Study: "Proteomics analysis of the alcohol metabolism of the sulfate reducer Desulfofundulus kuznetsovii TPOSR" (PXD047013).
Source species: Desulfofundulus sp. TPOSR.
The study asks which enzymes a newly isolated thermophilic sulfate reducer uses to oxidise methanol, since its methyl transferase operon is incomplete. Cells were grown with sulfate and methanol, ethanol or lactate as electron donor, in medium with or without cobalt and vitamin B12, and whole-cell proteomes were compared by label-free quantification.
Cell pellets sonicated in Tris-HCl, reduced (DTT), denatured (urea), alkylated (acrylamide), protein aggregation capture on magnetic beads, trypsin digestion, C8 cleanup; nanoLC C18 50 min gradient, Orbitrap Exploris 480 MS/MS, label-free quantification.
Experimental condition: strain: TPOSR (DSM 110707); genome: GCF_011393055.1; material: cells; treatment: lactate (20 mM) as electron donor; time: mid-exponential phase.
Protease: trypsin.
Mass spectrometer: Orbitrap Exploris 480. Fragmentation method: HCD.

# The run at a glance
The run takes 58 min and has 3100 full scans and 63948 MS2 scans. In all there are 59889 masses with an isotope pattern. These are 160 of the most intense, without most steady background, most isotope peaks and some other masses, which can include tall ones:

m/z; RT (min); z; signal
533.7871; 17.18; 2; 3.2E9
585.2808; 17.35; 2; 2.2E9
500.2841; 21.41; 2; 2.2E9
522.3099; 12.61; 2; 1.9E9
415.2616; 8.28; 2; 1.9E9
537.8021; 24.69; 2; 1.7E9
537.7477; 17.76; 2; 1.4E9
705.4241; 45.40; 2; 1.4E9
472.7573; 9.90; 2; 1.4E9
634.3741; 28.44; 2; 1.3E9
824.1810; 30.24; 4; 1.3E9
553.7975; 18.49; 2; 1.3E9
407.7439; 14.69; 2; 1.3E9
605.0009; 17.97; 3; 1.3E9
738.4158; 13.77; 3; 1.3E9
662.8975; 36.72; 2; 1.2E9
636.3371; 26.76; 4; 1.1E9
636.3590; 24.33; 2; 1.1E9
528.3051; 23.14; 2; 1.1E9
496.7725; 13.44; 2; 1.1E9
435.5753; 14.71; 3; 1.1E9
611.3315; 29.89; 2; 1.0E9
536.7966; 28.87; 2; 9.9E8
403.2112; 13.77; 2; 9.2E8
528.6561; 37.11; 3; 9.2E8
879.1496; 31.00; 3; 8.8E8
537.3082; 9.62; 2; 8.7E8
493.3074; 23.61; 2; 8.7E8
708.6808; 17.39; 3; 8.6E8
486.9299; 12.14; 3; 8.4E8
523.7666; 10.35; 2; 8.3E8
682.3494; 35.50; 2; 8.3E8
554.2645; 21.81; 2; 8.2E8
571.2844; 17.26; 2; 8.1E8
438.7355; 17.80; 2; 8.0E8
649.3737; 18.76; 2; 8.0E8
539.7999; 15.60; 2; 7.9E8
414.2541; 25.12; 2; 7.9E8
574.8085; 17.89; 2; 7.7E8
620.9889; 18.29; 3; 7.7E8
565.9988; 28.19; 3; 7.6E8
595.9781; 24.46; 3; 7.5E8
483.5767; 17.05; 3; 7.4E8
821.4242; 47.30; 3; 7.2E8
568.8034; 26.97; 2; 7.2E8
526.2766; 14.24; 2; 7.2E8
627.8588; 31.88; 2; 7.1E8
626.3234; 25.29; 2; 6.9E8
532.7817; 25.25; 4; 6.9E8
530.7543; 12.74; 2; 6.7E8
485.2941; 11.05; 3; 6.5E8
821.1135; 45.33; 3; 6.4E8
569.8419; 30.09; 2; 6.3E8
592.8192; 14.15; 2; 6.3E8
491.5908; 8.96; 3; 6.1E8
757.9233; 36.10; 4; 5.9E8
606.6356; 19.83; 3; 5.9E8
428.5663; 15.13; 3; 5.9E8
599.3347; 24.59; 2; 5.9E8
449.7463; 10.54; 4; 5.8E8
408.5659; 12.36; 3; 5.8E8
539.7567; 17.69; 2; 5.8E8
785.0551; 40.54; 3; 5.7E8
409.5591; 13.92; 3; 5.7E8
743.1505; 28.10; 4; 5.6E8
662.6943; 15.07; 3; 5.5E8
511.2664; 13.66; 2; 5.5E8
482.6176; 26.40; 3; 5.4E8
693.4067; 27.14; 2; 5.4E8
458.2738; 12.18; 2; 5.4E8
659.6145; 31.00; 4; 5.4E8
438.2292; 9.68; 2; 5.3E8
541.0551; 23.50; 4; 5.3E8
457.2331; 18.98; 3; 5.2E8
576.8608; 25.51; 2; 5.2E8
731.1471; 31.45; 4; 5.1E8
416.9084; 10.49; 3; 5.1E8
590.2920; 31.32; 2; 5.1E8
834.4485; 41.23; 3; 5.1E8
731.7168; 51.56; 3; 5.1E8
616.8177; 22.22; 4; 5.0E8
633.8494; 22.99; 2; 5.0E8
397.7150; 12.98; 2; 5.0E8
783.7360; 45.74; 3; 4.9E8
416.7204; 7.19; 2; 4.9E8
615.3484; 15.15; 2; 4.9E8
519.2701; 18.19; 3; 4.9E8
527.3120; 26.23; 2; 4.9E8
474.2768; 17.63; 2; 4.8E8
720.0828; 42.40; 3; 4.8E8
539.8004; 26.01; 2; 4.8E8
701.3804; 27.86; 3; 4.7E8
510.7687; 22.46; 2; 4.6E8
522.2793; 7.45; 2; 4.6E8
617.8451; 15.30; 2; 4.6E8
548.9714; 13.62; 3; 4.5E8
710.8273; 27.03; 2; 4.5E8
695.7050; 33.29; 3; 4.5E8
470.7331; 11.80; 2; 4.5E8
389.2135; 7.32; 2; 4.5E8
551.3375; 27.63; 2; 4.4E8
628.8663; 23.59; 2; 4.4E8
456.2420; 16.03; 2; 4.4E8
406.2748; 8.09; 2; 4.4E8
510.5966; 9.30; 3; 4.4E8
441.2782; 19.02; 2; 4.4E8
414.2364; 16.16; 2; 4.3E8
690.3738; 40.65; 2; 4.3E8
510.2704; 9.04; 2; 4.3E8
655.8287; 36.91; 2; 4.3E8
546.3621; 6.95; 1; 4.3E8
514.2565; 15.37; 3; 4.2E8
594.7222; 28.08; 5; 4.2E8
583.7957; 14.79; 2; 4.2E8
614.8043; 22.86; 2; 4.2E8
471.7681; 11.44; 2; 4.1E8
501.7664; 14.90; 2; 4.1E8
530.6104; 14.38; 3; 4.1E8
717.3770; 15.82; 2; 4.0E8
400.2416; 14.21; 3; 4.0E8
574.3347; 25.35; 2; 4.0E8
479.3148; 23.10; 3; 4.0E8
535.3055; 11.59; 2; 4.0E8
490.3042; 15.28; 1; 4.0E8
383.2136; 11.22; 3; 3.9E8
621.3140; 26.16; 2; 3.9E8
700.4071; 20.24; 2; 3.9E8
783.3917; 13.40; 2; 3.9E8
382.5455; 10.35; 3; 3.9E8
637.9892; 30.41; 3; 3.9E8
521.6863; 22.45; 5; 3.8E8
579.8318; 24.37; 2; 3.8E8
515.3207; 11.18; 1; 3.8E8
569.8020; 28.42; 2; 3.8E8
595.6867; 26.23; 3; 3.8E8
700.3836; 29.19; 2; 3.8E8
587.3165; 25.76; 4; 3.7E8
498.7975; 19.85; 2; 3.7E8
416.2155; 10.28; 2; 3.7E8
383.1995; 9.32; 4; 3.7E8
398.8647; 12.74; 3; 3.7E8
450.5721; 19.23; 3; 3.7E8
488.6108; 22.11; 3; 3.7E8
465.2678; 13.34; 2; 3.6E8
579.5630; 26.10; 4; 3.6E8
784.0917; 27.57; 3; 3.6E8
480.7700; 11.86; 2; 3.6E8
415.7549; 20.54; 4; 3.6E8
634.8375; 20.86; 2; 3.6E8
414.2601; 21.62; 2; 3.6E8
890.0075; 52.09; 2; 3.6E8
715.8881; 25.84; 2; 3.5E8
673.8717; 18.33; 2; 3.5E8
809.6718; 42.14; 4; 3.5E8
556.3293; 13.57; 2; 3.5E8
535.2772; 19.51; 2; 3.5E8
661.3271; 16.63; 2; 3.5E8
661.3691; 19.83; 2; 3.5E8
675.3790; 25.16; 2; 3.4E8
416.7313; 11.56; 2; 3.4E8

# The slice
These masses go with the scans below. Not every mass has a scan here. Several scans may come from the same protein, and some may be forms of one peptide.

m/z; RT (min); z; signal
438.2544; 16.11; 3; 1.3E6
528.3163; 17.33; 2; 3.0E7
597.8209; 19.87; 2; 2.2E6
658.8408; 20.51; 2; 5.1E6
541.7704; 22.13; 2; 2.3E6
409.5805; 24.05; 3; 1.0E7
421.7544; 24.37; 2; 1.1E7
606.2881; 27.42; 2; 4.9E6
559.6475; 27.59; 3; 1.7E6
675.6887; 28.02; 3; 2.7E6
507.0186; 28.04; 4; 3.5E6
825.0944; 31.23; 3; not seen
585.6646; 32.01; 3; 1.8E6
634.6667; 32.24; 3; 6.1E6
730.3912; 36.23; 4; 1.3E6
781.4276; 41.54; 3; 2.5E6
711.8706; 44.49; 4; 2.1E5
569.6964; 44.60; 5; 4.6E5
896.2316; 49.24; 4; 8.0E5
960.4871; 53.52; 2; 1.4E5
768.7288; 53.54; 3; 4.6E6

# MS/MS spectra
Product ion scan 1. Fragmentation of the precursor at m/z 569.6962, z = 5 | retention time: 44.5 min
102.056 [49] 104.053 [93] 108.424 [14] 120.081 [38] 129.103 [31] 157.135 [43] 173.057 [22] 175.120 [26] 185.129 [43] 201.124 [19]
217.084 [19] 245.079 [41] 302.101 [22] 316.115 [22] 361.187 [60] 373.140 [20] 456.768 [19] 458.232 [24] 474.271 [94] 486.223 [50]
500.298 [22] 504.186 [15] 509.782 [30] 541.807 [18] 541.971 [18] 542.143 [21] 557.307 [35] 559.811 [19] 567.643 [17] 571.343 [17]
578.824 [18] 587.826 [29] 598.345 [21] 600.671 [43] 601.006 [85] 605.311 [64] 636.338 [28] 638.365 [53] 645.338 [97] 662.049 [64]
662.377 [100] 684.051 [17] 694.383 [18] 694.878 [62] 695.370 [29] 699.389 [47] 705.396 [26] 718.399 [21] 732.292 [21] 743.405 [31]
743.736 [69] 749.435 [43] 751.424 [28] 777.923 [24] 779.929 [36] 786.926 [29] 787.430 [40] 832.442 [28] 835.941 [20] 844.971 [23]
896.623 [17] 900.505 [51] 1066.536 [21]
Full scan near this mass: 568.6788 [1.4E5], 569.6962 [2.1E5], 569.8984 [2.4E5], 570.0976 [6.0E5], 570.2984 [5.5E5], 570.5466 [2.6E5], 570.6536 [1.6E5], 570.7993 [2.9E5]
Sequence: IAGDEMDEAIIQHVKKAYNLMIGER, 0.99
Protein: Cell shape-determining protein MreB (mreB, A0A1M6FJQ7, Desulfofundulus thermosubterraneus)
Ion assignments:
474.27 y4
104.05 immonium M
601.01 y15 3+ 13C
743.74 y19 3+ 13C
662.05 y17 3+
605.31 y5
361.19 y3
638.37 y16 3+
900.51 y15 2+
486.22 b5
102.06 immonium E
157.14 a2
185.13 b2
600.67 y15 3+
779.93 y13 2+
743.41 y19 3+
832.44 y7
175.12 y1
302.10 int. GDE
316.12 int. DEA
1066.54 y9
718.40 y6
732.29 b7
373.14 int. AGDE

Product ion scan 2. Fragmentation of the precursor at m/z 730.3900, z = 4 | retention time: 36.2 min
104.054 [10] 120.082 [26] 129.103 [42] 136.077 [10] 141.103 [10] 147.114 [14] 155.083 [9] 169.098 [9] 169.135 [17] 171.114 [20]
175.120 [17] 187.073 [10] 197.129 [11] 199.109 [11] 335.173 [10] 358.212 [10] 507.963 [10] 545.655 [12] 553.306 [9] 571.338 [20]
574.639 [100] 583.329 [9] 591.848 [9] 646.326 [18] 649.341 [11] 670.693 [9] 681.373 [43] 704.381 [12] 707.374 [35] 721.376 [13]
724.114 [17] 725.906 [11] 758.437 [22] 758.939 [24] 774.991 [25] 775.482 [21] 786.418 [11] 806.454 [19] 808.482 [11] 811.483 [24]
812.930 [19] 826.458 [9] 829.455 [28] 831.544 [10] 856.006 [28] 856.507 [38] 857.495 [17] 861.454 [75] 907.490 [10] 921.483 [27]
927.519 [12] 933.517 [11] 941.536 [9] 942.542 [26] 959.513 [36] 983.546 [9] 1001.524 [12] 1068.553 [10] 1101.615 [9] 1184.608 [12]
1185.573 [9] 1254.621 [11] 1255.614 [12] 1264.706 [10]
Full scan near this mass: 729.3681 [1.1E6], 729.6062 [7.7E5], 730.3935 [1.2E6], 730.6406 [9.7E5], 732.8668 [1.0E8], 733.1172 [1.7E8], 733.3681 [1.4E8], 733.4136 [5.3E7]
Sequence: TPGNIVAIRPMKDGVIADFDVTQSMIK at M+2, 0.70; alternatively TPGN(deam)IVAIRPMKDGVIADFDVTQSMIK at M+1, 0.20
The 1 Da shift has two readings: isotope or deamidation.
Protein: Cell shape-determining protein MreB (mreB, A0A1M6FJQ7, Desulfofundulus thermosubterraneus)
Ion assignments for the leading candidate:
129.10 y1-H2O
921.48 y8
120.08 immonium F
171.11 a2
806.45 y7
147.11 y1
704.38 b20 3+
1254.62 y11
199.11 b2
725.91 b14 2+
1068.55 y9
104.05 immonium M

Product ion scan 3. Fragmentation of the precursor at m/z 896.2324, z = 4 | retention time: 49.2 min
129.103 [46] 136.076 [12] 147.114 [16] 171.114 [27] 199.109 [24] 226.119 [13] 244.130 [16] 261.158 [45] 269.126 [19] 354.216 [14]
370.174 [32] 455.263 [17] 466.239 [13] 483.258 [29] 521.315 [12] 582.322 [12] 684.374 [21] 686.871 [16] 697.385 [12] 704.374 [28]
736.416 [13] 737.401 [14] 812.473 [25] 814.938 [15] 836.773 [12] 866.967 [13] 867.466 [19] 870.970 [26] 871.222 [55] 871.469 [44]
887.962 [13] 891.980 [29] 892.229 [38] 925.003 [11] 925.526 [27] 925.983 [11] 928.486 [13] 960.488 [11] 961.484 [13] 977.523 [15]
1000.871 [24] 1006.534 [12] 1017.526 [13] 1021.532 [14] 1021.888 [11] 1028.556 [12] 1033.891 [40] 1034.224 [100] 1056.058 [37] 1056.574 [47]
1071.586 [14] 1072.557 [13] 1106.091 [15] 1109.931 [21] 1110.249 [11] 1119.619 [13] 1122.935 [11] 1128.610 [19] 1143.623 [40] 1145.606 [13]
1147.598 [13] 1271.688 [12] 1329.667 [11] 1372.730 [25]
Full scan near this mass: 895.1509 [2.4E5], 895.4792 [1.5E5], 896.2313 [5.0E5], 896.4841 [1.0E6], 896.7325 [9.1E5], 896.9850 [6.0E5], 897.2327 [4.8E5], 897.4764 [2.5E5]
Sequence: TPGNIVAIRPMKDGVIADFDVTQSMIKYFINK, 0.99
Protein: Cell shape-determining protein MreB (mreB, A0A1M6FJQ7, Desulfofundulus thermosubterraneus)
Ion assignments:
1034.22 y27 3+ 13C
871.22 y31 4+ 13C
129.10 y1-H2O
261.16 y2
871.47 y31 4+ 13C2
1033.89 y27 3+
1143.62 y9
892.23 prec-NH3 4+ 13C
1056.06 b20 2+
370.17 b4
891.98 prec-NH3 4+
483.26 b5
704.37 b20 3+
171.11 a2
870.97 y31 4+
812.47 y6
1372.73 y11
199.11 b2
1000.87 y26 3+
684.37 y5
867.47 y14 2+
269.13 int. PGN
1128.61 y30 3+
455.26 a5
147.11 y1
244.13 y2-NH3
686.87 y11 2+
737.40 b21 3+
1071.59 y28 3+
736.42 y12 2+
466.24 b5-NH3
1147.60 b22-NH3 2+
521.32 y4
1271.69 y10
697.39 b13 2+
136.08 immonium Y
582.32 b6
960.49 y16 2+
925.00 b18 2+

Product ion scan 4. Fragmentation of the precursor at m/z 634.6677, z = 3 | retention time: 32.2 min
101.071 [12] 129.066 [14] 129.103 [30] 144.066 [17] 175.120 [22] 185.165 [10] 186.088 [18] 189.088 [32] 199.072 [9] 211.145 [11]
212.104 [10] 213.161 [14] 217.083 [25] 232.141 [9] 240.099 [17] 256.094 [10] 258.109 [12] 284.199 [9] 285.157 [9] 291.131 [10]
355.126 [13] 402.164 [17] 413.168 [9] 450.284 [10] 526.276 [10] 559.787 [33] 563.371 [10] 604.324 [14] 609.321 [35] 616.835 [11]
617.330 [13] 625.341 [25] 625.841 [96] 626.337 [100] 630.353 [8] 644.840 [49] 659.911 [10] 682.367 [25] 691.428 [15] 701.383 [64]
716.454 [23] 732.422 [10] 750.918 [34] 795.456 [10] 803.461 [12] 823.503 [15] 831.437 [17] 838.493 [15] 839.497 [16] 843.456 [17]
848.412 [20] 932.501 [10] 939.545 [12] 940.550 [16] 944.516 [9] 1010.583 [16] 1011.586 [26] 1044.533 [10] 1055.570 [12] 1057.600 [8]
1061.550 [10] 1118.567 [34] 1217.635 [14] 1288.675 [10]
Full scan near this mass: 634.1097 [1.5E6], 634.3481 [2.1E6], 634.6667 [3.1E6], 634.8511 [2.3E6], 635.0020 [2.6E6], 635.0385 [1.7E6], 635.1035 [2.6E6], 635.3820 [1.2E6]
Sequence: DTGQVLAVGEEAKQMIGR, 0.99
Protein: Cell shape-determining protein MreB (mreB, A0A1M6FJQ7, Desulfofundulus thermosubterraneus)
Ion assignments:
701.38 y13 2+
644.84 y12 2+
609.32 y11 2+
1118.57 y10
750.92 y14 2+
559.79 y10 2+
189.09 a2
217.08 b2
175.12 y1
843.46 y16 2+
402.16 b4
1217.64 y11
604.32 y5
803.46 y7
101.07 immonium Q
732.42 y6
256.09 b3-H2O
932.50 y8
1061.55 y9
1288.68 y12
284.20 int. VLA
285.16 int. GQV
232.14 y2
199.07 b2-H2O

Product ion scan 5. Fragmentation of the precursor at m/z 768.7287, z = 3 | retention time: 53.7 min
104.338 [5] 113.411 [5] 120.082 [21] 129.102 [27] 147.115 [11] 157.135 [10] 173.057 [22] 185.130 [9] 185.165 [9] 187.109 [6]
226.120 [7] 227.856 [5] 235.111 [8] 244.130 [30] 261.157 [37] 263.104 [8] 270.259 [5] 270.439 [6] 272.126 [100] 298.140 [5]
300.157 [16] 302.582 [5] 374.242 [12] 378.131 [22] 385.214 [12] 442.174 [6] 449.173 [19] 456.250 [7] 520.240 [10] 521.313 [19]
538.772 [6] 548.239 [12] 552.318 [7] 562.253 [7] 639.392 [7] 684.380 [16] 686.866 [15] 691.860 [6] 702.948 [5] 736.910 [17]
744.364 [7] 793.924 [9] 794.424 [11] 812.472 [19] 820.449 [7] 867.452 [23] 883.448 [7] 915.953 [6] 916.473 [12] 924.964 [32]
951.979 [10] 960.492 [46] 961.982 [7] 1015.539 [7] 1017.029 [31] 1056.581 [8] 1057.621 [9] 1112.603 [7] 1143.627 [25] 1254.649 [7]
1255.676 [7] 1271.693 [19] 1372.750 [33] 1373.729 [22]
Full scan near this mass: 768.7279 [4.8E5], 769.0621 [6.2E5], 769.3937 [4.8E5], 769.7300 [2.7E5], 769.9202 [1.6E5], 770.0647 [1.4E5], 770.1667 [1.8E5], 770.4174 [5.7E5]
Against scan 3, the neutral mass is about 1277.74 Da lighter. Shared peaks include that scan's y5, y6, y9, y10, y11, y11 2+, y14 2+ and y16 2+.
Sequence: DGVIADFDVTQSMIKYFINK, 0.99
Protein: Cell shape-determining protein MreB (mreB, A0A1M6FJQ7, Desulfofundulus thermosubterraneus)
Ion assignments:
272.13 b3
960.49 y16 2+
261.16 y2
1372.75 y11
924.96 y15 2+
1017.03 y17 2+
244.13 a3
129.10 y1-H2O
1143.63 y9
867.45 y14 2+
173.06 b2
378.13 int. DFD
120.08 immonium F
449.17 int. ADFD
521.31 y4
1271.69 y10
812.47 y6
684.38 y5
300.16 int. IAD
686.87 y11 2+
916.47 y15-NH3 2+
385.21 b4
374.24 y3
794.42 y13 2+ 13C
147.12 y1
157.14 int. IA-CO
951.98 y16-NH3 2+
185.13 int. IA
793.92 y13 2+
235.11 int. DF-CO
263.10 int. DF
1056.58 y8
883.45 b16-H2O 2+
1254.65 y10-NH3
456.25 b5
552.32 int. IKYF
915.95 y15-H2O 2+

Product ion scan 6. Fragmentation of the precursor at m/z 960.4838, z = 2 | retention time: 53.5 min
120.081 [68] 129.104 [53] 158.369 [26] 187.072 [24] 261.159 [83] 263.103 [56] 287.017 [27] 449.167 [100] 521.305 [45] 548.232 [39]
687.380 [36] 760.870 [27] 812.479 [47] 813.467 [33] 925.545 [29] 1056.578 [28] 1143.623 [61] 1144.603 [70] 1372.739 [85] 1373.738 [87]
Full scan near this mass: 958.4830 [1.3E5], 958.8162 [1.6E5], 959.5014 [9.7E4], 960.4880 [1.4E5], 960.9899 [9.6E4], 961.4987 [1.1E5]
Relative to scan 5, this peptide measures about 384.21 Da lighter. The two peak together, so the shorter may have broken off the longer in the ion source. The peaks in common include that scan's y2, y4, y6, y8, y9 and y11.
Sequence: ADFDVTQSMIKYFINK, 0.99
Protein: Cell shape-determining protein MreB (mreB, A0A1M6FJQ7, Desulfofundulus thermosubterraneus)
Ion assignments:
449.17 b4
1373.74 y11 13C
1372.74 y11
261.16 y2
120.08 immonium F
1143.62 y9
263.10 int. DF
129.10 y1-H2O
812.48 y6
521.31 y4
548.23 b5
925.55 y7
1056.58 y8
187.07 b2

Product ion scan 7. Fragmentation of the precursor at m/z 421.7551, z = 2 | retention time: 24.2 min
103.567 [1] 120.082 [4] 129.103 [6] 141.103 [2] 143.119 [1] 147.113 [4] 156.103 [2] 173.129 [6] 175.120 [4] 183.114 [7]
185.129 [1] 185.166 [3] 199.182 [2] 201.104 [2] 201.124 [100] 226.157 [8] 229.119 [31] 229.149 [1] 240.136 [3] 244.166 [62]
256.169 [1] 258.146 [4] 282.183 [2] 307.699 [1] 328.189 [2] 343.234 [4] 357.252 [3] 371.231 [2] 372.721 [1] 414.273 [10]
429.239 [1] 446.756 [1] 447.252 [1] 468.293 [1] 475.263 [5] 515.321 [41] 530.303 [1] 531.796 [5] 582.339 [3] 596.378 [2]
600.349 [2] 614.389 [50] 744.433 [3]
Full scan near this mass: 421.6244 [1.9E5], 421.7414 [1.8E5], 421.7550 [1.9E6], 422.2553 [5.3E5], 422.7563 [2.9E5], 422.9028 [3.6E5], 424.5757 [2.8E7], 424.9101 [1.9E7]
Sequence: DLVTGLPK, 0.99
Protein: Cell shape-determining protein MreB (mreB, A0A1M6FJQ7, Desulfofundulus thermosubterraneus)
Ion assignments:
201.12 a2
244.17 y2
614.39 y6
515.32 y5
229.12 b2
414.27 y4
226.16 y2-H2O
129.10 y1-H2O
258.15 int. VTG
147.11 y1
240.14 int. VTG-H2O
357.25 y3
596.38 y6-H2O
328.19 b3
371.23 int. LVTG
307.70 y6 2+
429.24 b4

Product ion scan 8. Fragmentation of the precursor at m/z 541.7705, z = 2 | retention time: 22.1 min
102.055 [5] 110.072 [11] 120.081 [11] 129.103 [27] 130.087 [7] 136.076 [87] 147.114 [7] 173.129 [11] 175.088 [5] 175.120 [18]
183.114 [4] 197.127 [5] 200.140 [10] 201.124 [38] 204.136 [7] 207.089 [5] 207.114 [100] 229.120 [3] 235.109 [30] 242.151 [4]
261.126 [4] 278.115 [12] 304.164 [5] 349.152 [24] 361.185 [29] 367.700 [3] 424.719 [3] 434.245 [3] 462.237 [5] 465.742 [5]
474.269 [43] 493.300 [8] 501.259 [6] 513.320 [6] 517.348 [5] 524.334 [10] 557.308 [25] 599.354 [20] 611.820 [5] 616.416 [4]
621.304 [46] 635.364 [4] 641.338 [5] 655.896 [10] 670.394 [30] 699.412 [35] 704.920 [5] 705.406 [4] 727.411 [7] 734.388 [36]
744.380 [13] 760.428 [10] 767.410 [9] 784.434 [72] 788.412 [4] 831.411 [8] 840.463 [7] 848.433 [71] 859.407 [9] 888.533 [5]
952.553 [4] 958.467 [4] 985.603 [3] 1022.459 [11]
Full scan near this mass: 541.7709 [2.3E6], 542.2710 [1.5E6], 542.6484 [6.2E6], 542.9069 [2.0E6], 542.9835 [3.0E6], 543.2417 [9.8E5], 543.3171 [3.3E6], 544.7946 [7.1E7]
Compared with scan 1, this peptide measures about 1761.92 Da lighter. Shared peaks include scan 1's y1, y3 and y4.
Sequence: AYNLM(ox)IGER, 0.99
Protein: Cell shape-determining protein MreB (mreB, A0A1M6FJQ7, Desulfofundulus thermosubterraneus)
Ion assignments:
207.11 a2
136.08 immonium Y
784.43 y7-CH4SO
848.43 y7
621.30 y5
474.27 y4
734.39 y6
670.39 y6-CH4SO
235.11 b2
361.19 y3
557.31 y5-CH4SO
349.15 b3
175.12 y1
278.12 int. YN
831.41 y7-NH3
102.06 immonium E
304.16 y2
462.24 b4
261.13 int. LM(ox)
367.70 y6 2+
434.25 a4
424.72 y7 2+

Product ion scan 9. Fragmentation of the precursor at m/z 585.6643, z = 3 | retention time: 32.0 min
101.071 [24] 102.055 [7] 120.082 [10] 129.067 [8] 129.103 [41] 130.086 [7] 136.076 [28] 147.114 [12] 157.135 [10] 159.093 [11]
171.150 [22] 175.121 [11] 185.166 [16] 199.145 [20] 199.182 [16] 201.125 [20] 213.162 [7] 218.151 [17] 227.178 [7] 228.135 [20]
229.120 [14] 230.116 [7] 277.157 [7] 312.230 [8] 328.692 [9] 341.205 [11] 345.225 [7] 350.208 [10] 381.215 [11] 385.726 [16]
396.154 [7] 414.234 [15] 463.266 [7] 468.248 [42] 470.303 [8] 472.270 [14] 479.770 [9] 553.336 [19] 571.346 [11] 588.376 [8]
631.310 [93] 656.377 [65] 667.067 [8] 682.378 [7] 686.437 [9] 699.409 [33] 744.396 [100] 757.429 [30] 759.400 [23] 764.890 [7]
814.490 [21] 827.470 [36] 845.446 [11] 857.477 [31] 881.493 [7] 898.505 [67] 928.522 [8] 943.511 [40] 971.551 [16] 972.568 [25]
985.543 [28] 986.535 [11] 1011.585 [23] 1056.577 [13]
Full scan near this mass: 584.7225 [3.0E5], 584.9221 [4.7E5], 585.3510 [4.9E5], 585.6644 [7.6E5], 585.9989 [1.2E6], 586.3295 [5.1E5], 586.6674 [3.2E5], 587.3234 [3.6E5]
Sequence: KVELTQAGAILYSYAK, 0.99
Protein: DNA-binding transcriptional regulator, LysR family (SAMN02745219_01473, A0A1M6FHP0, Desulfofundulus thermosubterraneus)
Ion assignments:
744.40 y6
631.31 y5
898.51 b9
468.25 y4
129.10 y1-H2O
827.47 b8
699.41 b6
857.48 y7
136.08 immonium Y
985.54 y9
101.07 immonium Q
1011.59 b10
201.13 y2-NH3
553.34 b5-H2O
218.15 y2
385.73 b7 2+
199.18 int. IL-CO
414.23 b8 2+
229.12 int. VE
1056.58 y10
147.11 y1
381.22 y3
341.21 b6-H2O 2+
571.35 b5
350.21 b6 2+
470.30 b4
129.07 int. AG
928.52 y8
881.49 b9-NH3
230.12 int. TQ
227.18 int. IL
277.16 int. LY
682.38 b6-NH3
130.09 y1-NH3
102.06 immonium E

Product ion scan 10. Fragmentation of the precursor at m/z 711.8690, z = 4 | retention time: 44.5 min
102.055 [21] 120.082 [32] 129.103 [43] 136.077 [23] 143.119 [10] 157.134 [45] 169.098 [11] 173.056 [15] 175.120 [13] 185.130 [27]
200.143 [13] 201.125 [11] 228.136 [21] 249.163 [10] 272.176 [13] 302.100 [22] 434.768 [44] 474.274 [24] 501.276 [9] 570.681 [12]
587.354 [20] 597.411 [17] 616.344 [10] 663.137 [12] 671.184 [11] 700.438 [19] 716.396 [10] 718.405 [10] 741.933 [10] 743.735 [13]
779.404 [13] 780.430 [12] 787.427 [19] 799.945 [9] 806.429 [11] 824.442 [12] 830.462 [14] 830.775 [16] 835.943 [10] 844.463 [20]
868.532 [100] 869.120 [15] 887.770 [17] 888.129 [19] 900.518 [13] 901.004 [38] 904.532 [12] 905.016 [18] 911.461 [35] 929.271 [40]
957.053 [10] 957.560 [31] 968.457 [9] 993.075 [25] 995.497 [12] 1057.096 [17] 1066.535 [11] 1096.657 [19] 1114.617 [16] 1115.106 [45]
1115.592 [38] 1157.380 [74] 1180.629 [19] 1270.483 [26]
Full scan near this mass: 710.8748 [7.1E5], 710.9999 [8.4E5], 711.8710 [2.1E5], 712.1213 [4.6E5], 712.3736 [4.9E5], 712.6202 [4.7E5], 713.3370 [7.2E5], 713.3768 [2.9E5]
The same neutral mass as scan 1, in a different charge state and at about the same time. Shared peaks include scan 1's b2, y1, y4, y6, y9 and y15 2+.
Sequence: IAGDEMDEAIIQHVKKAYNLMIGER, 0.90
Protein: Cell shape-determining protein MreB (mreB, A0A1M6FJQ7, Desulfofundulus thermosubterraneus)
Ion assignments:
157.13 a2
185.13 b2
474.27 y4
136.08 immonium Y
102.06 immonium E
1057.10 y18 2+
1114.62 y19 2+
900.52 y15 2+
175.12 y1
995.50 y8
1066.54 y9
957.05 y16 2+
718.41 y6

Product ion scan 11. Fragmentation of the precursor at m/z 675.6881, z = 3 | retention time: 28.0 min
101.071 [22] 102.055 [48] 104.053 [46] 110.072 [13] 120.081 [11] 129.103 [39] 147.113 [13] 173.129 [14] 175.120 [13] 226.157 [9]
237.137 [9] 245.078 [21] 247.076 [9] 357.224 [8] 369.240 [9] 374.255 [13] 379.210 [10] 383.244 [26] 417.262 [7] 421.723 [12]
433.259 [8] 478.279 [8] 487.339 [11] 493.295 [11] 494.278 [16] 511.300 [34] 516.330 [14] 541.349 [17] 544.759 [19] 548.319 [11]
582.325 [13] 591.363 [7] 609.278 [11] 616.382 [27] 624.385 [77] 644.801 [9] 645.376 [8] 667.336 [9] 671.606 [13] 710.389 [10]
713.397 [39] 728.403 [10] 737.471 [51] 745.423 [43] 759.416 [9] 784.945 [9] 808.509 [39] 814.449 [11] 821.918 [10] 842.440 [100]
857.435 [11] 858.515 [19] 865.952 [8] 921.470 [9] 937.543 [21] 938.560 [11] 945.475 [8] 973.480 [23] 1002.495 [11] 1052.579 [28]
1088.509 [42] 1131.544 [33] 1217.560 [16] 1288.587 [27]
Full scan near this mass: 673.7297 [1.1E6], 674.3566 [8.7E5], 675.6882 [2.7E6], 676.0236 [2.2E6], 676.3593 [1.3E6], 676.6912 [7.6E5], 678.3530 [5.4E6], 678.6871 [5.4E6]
Sequence: SIRIAGDEMDEAIIQHVK, 0.99
Protein: Cell shape-determining protein MreB (mreB, A0A1M6FJQ7, Desulfofundulus thermosubterraneus)
Ion assignments:
842.44 b8
624.39 y5
737.47 y6
102.06 immonium E
104.05 immonium M
1088.51 b10
129.10 y1-H2O
808.51 y7
713.40 b7
511.30 y4
1052.58 y9
1288.59 b12
383.24 y3
973.48 b9
101.07 immonium Q
937.54 y8
245.08 int. DE
544.76 b10 2+
541.35 b5
494.28 y4-NH3
1217.56 b11
173.13 a2
110.07 immonium H
147.11 y1
421.72 b8 2+
609.28 b11 2+
814.45 a8
821.92 b15 2+
379.21 int. IQH
369.24 y6 2+
247.08 int. MD
644.80 b12 2+
237.14 int. HV
478.28 int. IQHV
357.22 b3

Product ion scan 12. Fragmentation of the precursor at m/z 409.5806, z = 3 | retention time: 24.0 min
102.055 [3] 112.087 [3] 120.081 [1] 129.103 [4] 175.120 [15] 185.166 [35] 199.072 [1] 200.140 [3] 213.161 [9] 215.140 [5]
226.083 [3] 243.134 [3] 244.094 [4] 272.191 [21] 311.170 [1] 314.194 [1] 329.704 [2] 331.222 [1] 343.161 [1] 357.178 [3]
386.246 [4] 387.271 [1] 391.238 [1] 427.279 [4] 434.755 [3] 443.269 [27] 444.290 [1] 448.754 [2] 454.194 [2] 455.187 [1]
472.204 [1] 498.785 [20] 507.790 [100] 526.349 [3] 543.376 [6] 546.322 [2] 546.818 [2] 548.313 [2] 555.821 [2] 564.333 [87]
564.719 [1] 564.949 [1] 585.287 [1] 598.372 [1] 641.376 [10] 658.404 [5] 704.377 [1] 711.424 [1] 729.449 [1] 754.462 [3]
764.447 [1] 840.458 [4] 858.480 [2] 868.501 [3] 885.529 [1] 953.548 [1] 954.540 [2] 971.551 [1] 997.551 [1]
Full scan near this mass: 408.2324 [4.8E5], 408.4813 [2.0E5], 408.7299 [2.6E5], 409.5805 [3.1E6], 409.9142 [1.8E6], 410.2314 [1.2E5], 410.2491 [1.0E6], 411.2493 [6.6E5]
Sequence: VLENIDVLRR, 0.99
Protein: Cell shape-determining protein MreB (mreB, A0A1M6FJQ7, Desulfofundulus thermosubterraneus)
Ion assignments:
507.79 y8 2+
564.33 y9 2+
185.17 a2
443.27 y7 2+
272.19 y4 2+
498.79 y8-H2O 2+
175.12 y1
641.38 y5-NH3
213.16 b2
543.38 y4
658.40 y5
215.14 int. LE-CO
427.28 y3-NH3
386.25 y6 2+
244.09 int. EN
357.18 int. LEN
243.13 int. LE
526.35 y4-NH3
112.09 immonium R-NH3
754.46 y6-NH3
868.50 y7-NH3
226.08 int. EN-H2O
434.76 y7-NH3 2+
102.06 immonium E
329.70 y5 2+
555.82 y9-NH3 2+
997.55 y8-NH3
314.19 y2-NH3
343.16 int. NID
472.20 int. ENID
331.22 y2
885.53 y7

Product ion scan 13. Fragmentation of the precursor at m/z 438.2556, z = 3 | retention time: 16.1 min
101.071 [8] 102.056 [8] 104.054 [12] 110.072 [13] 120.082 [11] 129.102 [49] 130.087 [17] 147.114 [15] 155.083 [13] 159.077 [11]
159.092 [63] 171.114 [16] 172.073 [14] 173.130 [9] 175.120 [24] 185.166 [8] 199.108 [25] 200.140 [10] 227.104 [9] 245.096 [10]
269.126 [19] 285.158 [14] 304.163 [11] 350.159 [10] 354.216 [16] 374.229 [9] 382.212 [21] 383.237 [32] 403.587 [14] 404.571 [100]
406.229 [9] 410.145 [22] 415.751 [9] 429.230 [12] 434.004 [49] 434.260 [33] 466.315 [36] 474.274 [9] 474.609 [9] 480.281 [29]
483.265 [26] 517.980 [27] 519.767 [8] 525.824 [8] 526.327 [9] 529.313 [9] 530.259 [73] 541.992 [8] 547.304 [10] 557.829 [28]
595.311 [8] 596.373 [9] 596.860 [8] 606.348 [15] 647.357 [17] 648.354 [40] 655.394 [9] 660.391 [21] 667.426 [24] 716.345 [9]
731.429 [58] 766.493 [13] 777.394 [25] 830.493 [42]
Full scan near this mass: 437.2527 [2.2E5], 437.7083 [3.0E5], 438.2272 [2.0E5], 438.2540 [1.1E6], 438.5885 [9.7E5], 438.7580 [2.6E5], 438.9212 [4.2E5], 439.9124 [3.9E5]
Against scan 3, this peptide measures about 2269.16 Da lighter. Shared peaks include scan 3's b2, b5 and y1.
Sequence: TPGNIVAIRPM(ox)K, 0.99
Protein: Cell shape-determining protein MreB (mreB, A0A1M6FJQ7, Desulfofundulus thermosubterraneus)
Ion assignments:
404.57 y11 3+
731.43 y6
129.10 y1-H2O
830.49 y7
557.83 y10 2+
483.27 b5
199.11 b2
667.43 y6-CH4SO
382.21 int. PGNI
660.39 y5
269.13 int. PGN
130.09 y1-NH3
171.11 a2
606.35 y11 2+
147.11 y1
285.16 int. GNI
766.49 y7-CH4SO
104.05 immonium M
547.30 y4
529.31 y9 2+
415.75 y7 2+
526.33 y10-CH4SO 2+ 13C
525.82 y10-CH4SO 2+

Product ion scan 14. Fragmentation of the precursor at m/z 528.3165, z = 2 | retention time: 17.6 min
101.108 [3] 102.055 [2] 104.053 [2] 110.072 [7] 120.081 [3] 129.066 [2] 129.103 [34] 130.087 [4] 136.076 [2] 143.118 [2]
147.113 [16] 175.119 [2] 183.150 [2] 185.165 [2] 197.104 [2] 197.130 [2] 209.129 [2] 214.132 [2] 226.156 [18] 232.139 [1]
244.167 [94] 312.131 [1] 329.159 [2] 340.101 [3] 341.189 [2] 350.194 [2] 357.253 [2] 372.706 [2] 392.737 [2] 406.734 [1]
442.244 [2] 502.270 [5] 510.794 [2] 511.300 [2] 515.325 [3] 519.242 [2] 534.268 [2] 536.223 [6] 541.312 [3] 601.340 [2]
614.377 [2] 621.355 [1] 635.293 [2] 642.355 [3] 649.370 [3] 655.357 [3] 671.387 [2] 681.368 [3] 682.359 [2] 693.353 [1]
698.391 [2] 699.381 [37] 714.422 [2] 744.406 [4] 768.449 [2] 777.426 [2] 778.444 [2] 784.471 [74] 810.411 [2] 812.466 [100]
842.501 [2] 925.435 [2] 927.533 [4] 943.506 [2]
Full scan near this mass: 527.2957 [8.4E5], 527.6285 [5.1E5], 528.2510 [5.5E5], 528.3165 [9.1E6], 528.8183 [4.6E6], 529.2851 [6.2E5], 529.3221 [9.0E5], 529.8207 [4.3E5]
Relative to scan 7, this peptide measures about 213.12 Da heavier. Shared peaks include that scan's y1, y2, y3 and y5. Shifted by that mass: that scan's b2 to 442.24 (b4 here), b3 to 541.31 (b5 here), b4 to 642.36 (b6 here).
Sequence: GRDLVTGLPK, 0.99
Protein: Cell shape-determining protein MreB (mreB, A0A1M6FJQ7, Desulfofundulus thermosubterraneus)
Ion assignments:
812.47 b8
244.17 y2
784.47 a8
699.38 b7
129.10 y1-H2O
226.16 y2-H2O
147.11 y1
130.09 y1-NH3
541.31 b5
642.36 b6
515.33 y5
101.11 immonium K
681.37 b7-H2O
197.10 b2-NH3
842.50 y8
671.39 a7
214.13 b2
341.19 b7-H2O 2+
329.16 b3
682.36 b7-NH3
350.19 b7 2+
357.25 y3
442.24 b4
406.73 b8 2+
312.13 b3-NH3

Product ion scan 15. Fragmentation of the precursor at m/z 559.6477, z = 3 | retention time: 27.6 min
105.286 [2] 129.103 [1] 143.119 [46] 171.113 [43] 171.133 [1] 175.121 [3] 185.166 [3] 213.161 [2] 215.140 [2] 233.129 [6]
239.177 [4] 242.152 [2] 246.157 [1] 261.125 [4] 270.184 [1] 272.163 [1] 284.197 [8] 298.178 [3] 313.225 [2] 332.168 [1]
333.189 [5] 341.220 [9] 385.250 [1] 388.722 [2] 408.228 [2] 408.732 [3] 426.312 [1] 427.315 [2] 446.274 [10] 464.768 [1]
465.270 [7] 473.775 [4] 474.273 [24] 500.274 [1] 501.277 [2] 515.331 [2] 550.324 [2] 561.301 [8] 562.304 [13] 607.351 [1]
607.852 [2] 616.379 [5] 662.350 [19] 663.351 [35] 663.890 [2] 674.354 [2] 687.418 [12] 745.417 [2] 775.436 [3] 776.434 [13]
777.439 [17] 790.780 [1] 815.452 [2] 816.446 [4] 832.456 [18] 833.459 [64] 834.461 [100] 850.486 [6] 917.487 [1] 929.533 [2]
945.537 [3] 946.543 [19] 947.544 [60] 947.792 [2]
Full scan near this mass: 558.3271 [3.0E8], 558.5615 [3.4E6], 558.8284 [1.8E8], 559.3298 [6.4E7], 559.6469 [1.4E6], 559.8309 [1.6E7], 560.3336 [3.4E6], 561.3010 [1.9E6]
Sequence: IAVGASMTIGEYVLPR, 0.55
Protein: DNA-binding transcriptional regulator, LysR family (SAMN02745219_01473, A0A1M6FHP0, Desulfofundulus thermosubterraneus), if the peptide is right
Ion assignments:
833.46 y7
946.54 y8
776.43 y6
341.22 b4
284.20 b3
473.78 y8 2+
175.12 y1
313.23 a4
408.23 y7-H2O 2+
815.45 y7-H2O
388.72 y6 2+
464.77 y8-H2O 2+
272.16 int. TIG
Probable co-eluting peptide: AVIGLTDISAR (2+), giving b2 171.11, y2 246.16, y3 333.19, y4 446.27, y5 561.30, y6 662.35, y7 775.44, y8 832.46, y9 945.54

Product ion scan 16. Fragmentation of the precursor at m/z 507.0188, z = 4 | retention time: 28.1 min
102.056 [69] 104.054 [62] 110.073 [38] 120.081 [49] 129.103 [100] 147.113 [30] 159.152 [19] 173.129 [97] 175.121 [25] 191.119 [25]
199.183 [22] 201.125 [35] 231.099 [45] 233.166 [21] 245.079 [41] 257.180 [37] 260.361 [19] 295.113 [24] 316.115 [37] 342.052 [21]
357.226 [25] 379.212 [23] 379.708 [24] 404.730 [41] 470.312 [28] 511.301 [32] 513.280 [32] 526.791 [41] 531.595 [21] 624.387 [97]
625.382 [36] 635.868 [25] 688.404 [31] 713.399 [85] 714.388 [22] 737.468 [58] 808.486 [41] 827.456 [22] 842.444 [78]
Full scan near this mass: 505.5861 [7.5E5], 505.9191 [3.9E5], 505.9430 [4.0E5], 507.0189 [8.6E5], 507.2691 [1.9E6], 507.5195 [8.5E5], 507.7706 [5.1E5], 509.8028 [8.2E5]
Same neutral mass as scan 11, in a different charge state and at about the same time. Recurring here: that scan's b3, b7, b8, y1, y4, y5 and y6.
Sequence: SIRIAGDEMDEAIIQHVK, 0.99
Protein: Cell shape-determining protein MreB (mreB, A0A1M6FJQ7, Desulfofundulus thermosubterraneus)
Ion assignments:
129.10 y1-H2O
173.13 a2
624.39 y5
713.40 b7
842.44 b8
102.06 immonium E
104.05 immonium M
737.47 y6
526.79 y9 2+
245.08 int. DE
110.07 immonium H
316.12 int. DEA
201.13 b2
511.30 y4
147.11 y1
470.31 b4
357.23 b3
379.21 int. IQH

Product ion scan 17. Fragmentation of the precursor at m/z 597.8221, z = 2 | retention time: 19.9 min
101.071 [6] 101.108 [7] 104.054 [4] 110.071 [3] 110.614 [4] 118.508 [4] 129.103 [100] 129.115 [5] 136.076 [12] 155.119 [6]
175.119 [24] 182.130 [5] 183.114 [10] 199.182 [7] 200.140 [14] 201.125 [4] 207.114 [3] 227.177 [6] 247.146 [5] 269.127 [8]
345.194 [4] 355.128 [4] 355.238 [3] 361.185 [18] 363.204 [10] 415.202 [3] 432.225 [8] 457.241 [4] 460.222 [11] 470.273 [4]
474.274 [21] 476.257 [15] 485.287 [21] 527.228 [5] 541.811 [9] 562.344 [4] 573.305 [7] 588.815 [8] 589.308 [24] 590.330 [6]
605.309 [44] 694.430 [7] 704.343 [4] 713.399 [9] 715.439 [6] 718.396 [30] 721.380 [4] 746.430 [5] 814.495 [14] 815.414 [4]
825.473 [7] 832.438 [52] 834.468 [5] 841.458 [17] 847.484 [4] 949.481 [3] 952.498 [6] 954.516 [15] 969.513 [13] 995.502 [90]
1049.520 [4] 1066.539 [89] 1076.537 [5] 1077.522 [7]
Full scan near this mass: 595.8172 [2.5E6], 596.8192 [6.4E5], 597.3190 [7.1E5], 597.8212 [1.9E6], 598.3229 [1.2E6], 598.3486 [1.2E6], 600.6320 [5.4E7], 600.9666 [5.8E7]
Against scan 1, this peptide measures about 1649.81 Da lighter. The peaks in common include that scan's y1, y3, y4, y5, y6, y7 and y9.
Sequence: KAYNLMIGER, 0.99
Protein: Cell shape-determining protein MreB (mreB, A0A1M6FJQ7, Desulfofundulus thermosubterraneus)
Ion assignments:
995.50 y8
1066.54 y9
832.44 y7
605.31 y5
718.40 y6
175.12 y1
589.31 prec-NH3 2+
474.27 y4
361.19 y3
200.14 b2
136.08 immonium Y
460.22 b4-NH3
183.11 b2-NH3
363.20 b3
588.82 prec-H2O 2+
101.11 a1
573.31 b5-NH3
590.33 b5
182.13 b2-H2O
129.12 immonium R
104.05 immonium M
721.38 b6
815.41 y7-NH3
345.19 b3-H2O
704.34 b6-NH3
1049.52 y9-NH3
457.24 y4-NH3

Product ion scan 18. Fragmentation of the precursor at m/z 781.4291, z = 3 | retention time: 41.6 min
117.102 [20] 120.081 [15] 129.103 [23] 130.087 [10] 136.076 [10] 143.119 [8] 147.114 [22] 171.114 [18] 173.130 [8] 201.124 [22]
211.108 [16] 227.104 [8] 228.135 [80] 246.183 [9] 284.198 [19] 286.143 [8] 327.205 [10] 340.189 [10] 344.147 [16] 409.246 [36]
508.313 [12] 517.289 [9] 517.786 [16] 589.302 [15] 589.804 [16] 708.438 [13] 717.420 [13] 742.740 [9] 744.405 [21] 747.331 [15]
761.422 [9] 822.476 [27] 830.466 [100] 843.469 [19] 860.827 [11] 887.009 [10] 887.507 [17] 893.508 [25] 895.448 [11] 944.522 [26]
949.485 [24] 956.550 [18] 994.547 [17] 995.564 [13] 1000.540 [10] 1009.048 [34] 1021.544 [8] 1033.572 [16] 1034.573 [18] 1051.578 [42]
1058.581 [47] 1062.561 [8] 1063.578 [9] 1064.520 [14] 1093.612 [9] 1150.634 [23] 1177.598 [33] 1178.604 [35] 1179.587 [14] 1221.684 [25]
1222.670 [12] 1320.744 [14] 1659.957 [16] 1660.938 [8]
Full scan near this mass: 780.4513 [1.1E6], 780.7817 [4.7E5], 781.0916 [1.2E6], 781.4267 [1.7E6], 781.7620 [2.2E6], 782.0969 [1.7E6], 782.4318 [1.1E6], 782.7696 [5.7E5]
Sequence: IGLFSKDMGIDLGTANSLVYVK at M+1, 0.99
Protein: Cell shape-determining protein MreB (mreB, A0A1M6FJQ7, Desulfofundulus thermosubterraneus)
Ion assignments:
1051.58 y10
409.25 y3
1178.60 b11 13C
1177.60 b11
822.48 y7
893.51 y8
949.49 b9
129.10 y1-H2O
147.11 y1
744.41 b7-NH3
284.20 b3
1034.57 a10
171.11 b2
994.55 y9
589.80 b11 2+ 13C
517.79 y10-NH3 2+
1033.57 y10-H2O
120.08 immonium F
589.30 b11 2+
708.44 y6
508.31 y4
136.08 immonium Y
130.09 y1-NH3
761.42 b7
517.29 y10-H2O 2+
246.18 y2
286.14 int. GID
1062.56 b10
143.12 a2

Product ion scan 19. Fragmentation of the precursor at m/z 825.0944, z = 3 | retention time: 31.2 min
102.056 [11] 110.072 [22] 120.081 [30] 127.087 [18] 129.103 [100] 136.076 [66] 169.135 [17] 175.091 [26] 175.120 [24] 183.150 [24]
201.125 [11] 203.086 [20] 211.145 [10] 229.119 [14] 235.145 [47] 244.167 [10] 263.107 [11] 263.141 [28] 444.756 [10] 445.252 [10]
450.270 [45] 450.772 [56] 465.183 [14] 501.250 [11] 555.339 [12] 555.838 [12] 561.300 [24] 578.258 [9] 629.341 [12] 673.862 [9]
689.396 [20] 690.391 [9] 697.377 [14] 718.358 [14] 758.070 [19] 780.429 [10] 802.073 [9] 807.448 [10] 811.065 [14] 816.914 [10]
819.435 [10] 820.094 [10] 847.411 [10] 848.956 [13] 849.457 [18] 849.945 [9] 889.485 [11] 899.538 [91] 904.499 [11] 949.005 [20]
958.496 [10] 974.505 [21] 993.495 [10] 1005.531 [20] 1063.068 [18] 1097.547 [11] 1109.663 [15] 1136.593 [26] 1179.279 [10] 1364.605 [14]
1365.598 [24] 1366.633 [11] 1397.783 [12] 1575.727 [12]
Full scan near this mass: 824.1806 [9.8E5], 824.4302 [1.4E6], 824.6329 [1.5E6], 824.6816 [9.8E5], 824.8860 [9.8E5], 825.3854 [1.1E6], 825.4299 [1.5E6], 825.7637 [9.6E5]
Sequence: AMFDLAQHYGTEPIPLKSVAER, 0.90
Protein: Transcriptional regulator, BadM/Rrf2 family (SAMN02745219_02288, A0A1M6IDG7, Desulfofundulus thermosubterraneus)
Ion assignments:
899.54 y8
136.08 immonium Y
450.27 y8 2+
120.08 immonium F
175.09 a2
561.30 y5
175.12 y1
110.07 immonium H
203.09 b2
689.40 y6
849.46 y15 2+ 13C
1109.66 y10
465.18 b4
1364.61 b12
848.96 y15 2+
555.84 y10 2+ 13C
555.34 y10 2+
102.06 immonium E
780.43 y14 2+
578.26 b5
690.39 y13-NH3 2+

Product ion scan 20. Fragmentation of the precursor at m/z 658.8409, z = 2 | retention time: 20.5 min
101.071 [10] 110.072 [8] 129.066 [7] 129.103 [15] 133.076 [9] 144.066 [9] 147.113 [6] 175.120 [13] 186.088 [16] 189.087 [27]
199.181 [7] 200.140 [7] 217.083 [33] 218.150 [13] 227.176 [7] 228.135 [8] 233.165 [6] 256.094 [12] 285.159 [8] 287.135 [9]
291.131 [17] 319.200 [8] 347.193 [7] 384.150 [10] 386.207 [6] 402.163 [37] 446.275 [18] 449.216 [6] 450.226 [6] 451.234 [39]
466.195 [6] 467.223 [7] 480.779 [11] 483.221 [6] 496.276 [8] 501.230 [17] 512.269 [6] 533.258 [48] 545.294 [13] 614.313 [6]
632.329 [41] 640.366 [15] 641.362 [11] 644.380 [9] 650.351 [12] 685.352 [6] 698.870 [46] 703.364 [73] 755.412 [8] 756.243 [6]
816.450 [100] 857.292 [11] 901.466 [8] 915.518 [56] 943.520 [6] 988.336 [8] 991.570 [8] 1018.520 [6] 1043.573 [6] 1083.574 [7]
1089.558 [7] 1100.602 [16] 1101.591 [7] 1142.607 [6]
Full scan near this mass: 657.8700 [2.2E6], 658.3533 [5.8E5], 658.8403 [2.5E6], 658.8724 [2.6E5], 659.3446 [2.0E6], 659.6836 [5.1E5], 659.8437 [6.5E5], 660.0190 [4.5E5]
Compared with scan 4, this peptide measures about 585.31 Da lighter. Shared peaks include that scan's b2 and b4. Moved by the same mass: that scan's y6 to 147.11 (y1 here), y7 to 218.15 (y2 here), y8 to 347.19 (y3 here), y10 to 533.26 (y5 here), y11 to 632.33 (y6 here).
Sequence: DTGQVLAVGEEAK, 0.99
Protein: Cell shape-determining protein MreB (mreB, A0A1M6FJQ7, Desulfofundulus thermosubterraneus)
Ion assignments:
816.45 y8
703.36 y7
915.52 y9
533.26 y5
632.33 y6
402.16 b4
217.08 b2
189.09 a2
501.23 b5
1100.60 y11
186.09 int. GQ
129.10 y1-H2O
218.15 y2
256.09 b3-H2O
101.07 immonium Q
384.15 b4-H2O
287.14 int. TGQ
285.16 int. GQV
228.14 int. QV
347.19 y3
200.14 y2-H2O
1083.57 y11-NH3
1043.57 y10
386.21 int. TGQV
147.11 y1
483.22 b5-H2O
685.35 b7
614.31 b6

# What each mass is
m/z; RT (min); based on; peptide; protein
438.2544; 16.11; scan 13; TPGNIVAIRPM(ox)K; mreB
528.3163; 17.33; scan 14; GRDLVTGLPK; mreB
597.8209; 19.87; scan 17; KAYNLMIGER; mreB
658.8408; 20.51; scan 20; DTGQVLAVGEEAK; mreB
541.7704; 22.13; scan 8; AYNLM(ox)IGER; mreB
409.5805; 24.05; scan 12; VLENIDVLRR; mreB
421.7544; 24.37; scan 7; DLVTGLPK; mreB
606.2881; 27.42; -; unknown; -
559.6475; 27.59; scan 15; IAVGASMTIGEYVLPR (uncertain); DNA-binding transcriptional regulator, LysR family (A0A1M6FHP0), if the peptide is right
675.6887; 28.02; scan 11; SIRIAGDEMDEAIIQHVK; mreB
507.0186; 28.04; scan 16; SIRIAGDEMDEAIIQHVK; mreB
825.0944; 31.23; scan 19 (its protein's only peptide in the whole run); AMFDLAQHYGTEPIPLKSVAER; Transcriptional regulator, BadM/Rrf2 family (A0A1M6IDG7) (rests on one peptide)
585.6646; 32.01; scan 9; KVELTQAGAILYSYAK; DNA-binding transcriptional regulator, LysR family (A0A1M6FHP0)
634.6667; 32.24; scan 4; DTGQVLAVGEEAKQMIGR; mreB
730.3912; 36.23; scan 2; TPGNIVAIRPMKDGVIADFDVTQSMIK at M+2 (uncertain); mreB
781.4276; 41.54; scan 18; IGLFSKDMGIDLGTANSLVYVK at M+1; mreB
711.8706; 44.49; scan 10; IAGDEMDEAIIQHVKKAYNLMIGER; mreB
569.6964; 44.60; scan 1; IAGDEMDEAIIQHVKKAYNLMIGER; mreB
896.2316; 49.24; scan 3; TPGNIVAIRPMKDGVIADFDVTQSMIKYFINK; mreB
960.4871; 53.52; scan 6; ADFDVTQSMIKYFINK; mreB
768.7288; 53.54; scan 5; DGVIADFDVTQSMIKYFINK; mreB

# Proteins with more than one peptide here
- Scans 1, 2, 3, 4, 5, 6, 7, 8, 10, 11, 12, 13, 14, 16, 17, 18 and 20: 15 peptides of Cell shape-determining protein MreB (mreB, A0A1M6FJQ7, Desulfofundulus thermosubterraneus). These scans cover residues 3-24, 41-90, 179-206, 231-240 and 325-334 of its 343 residues.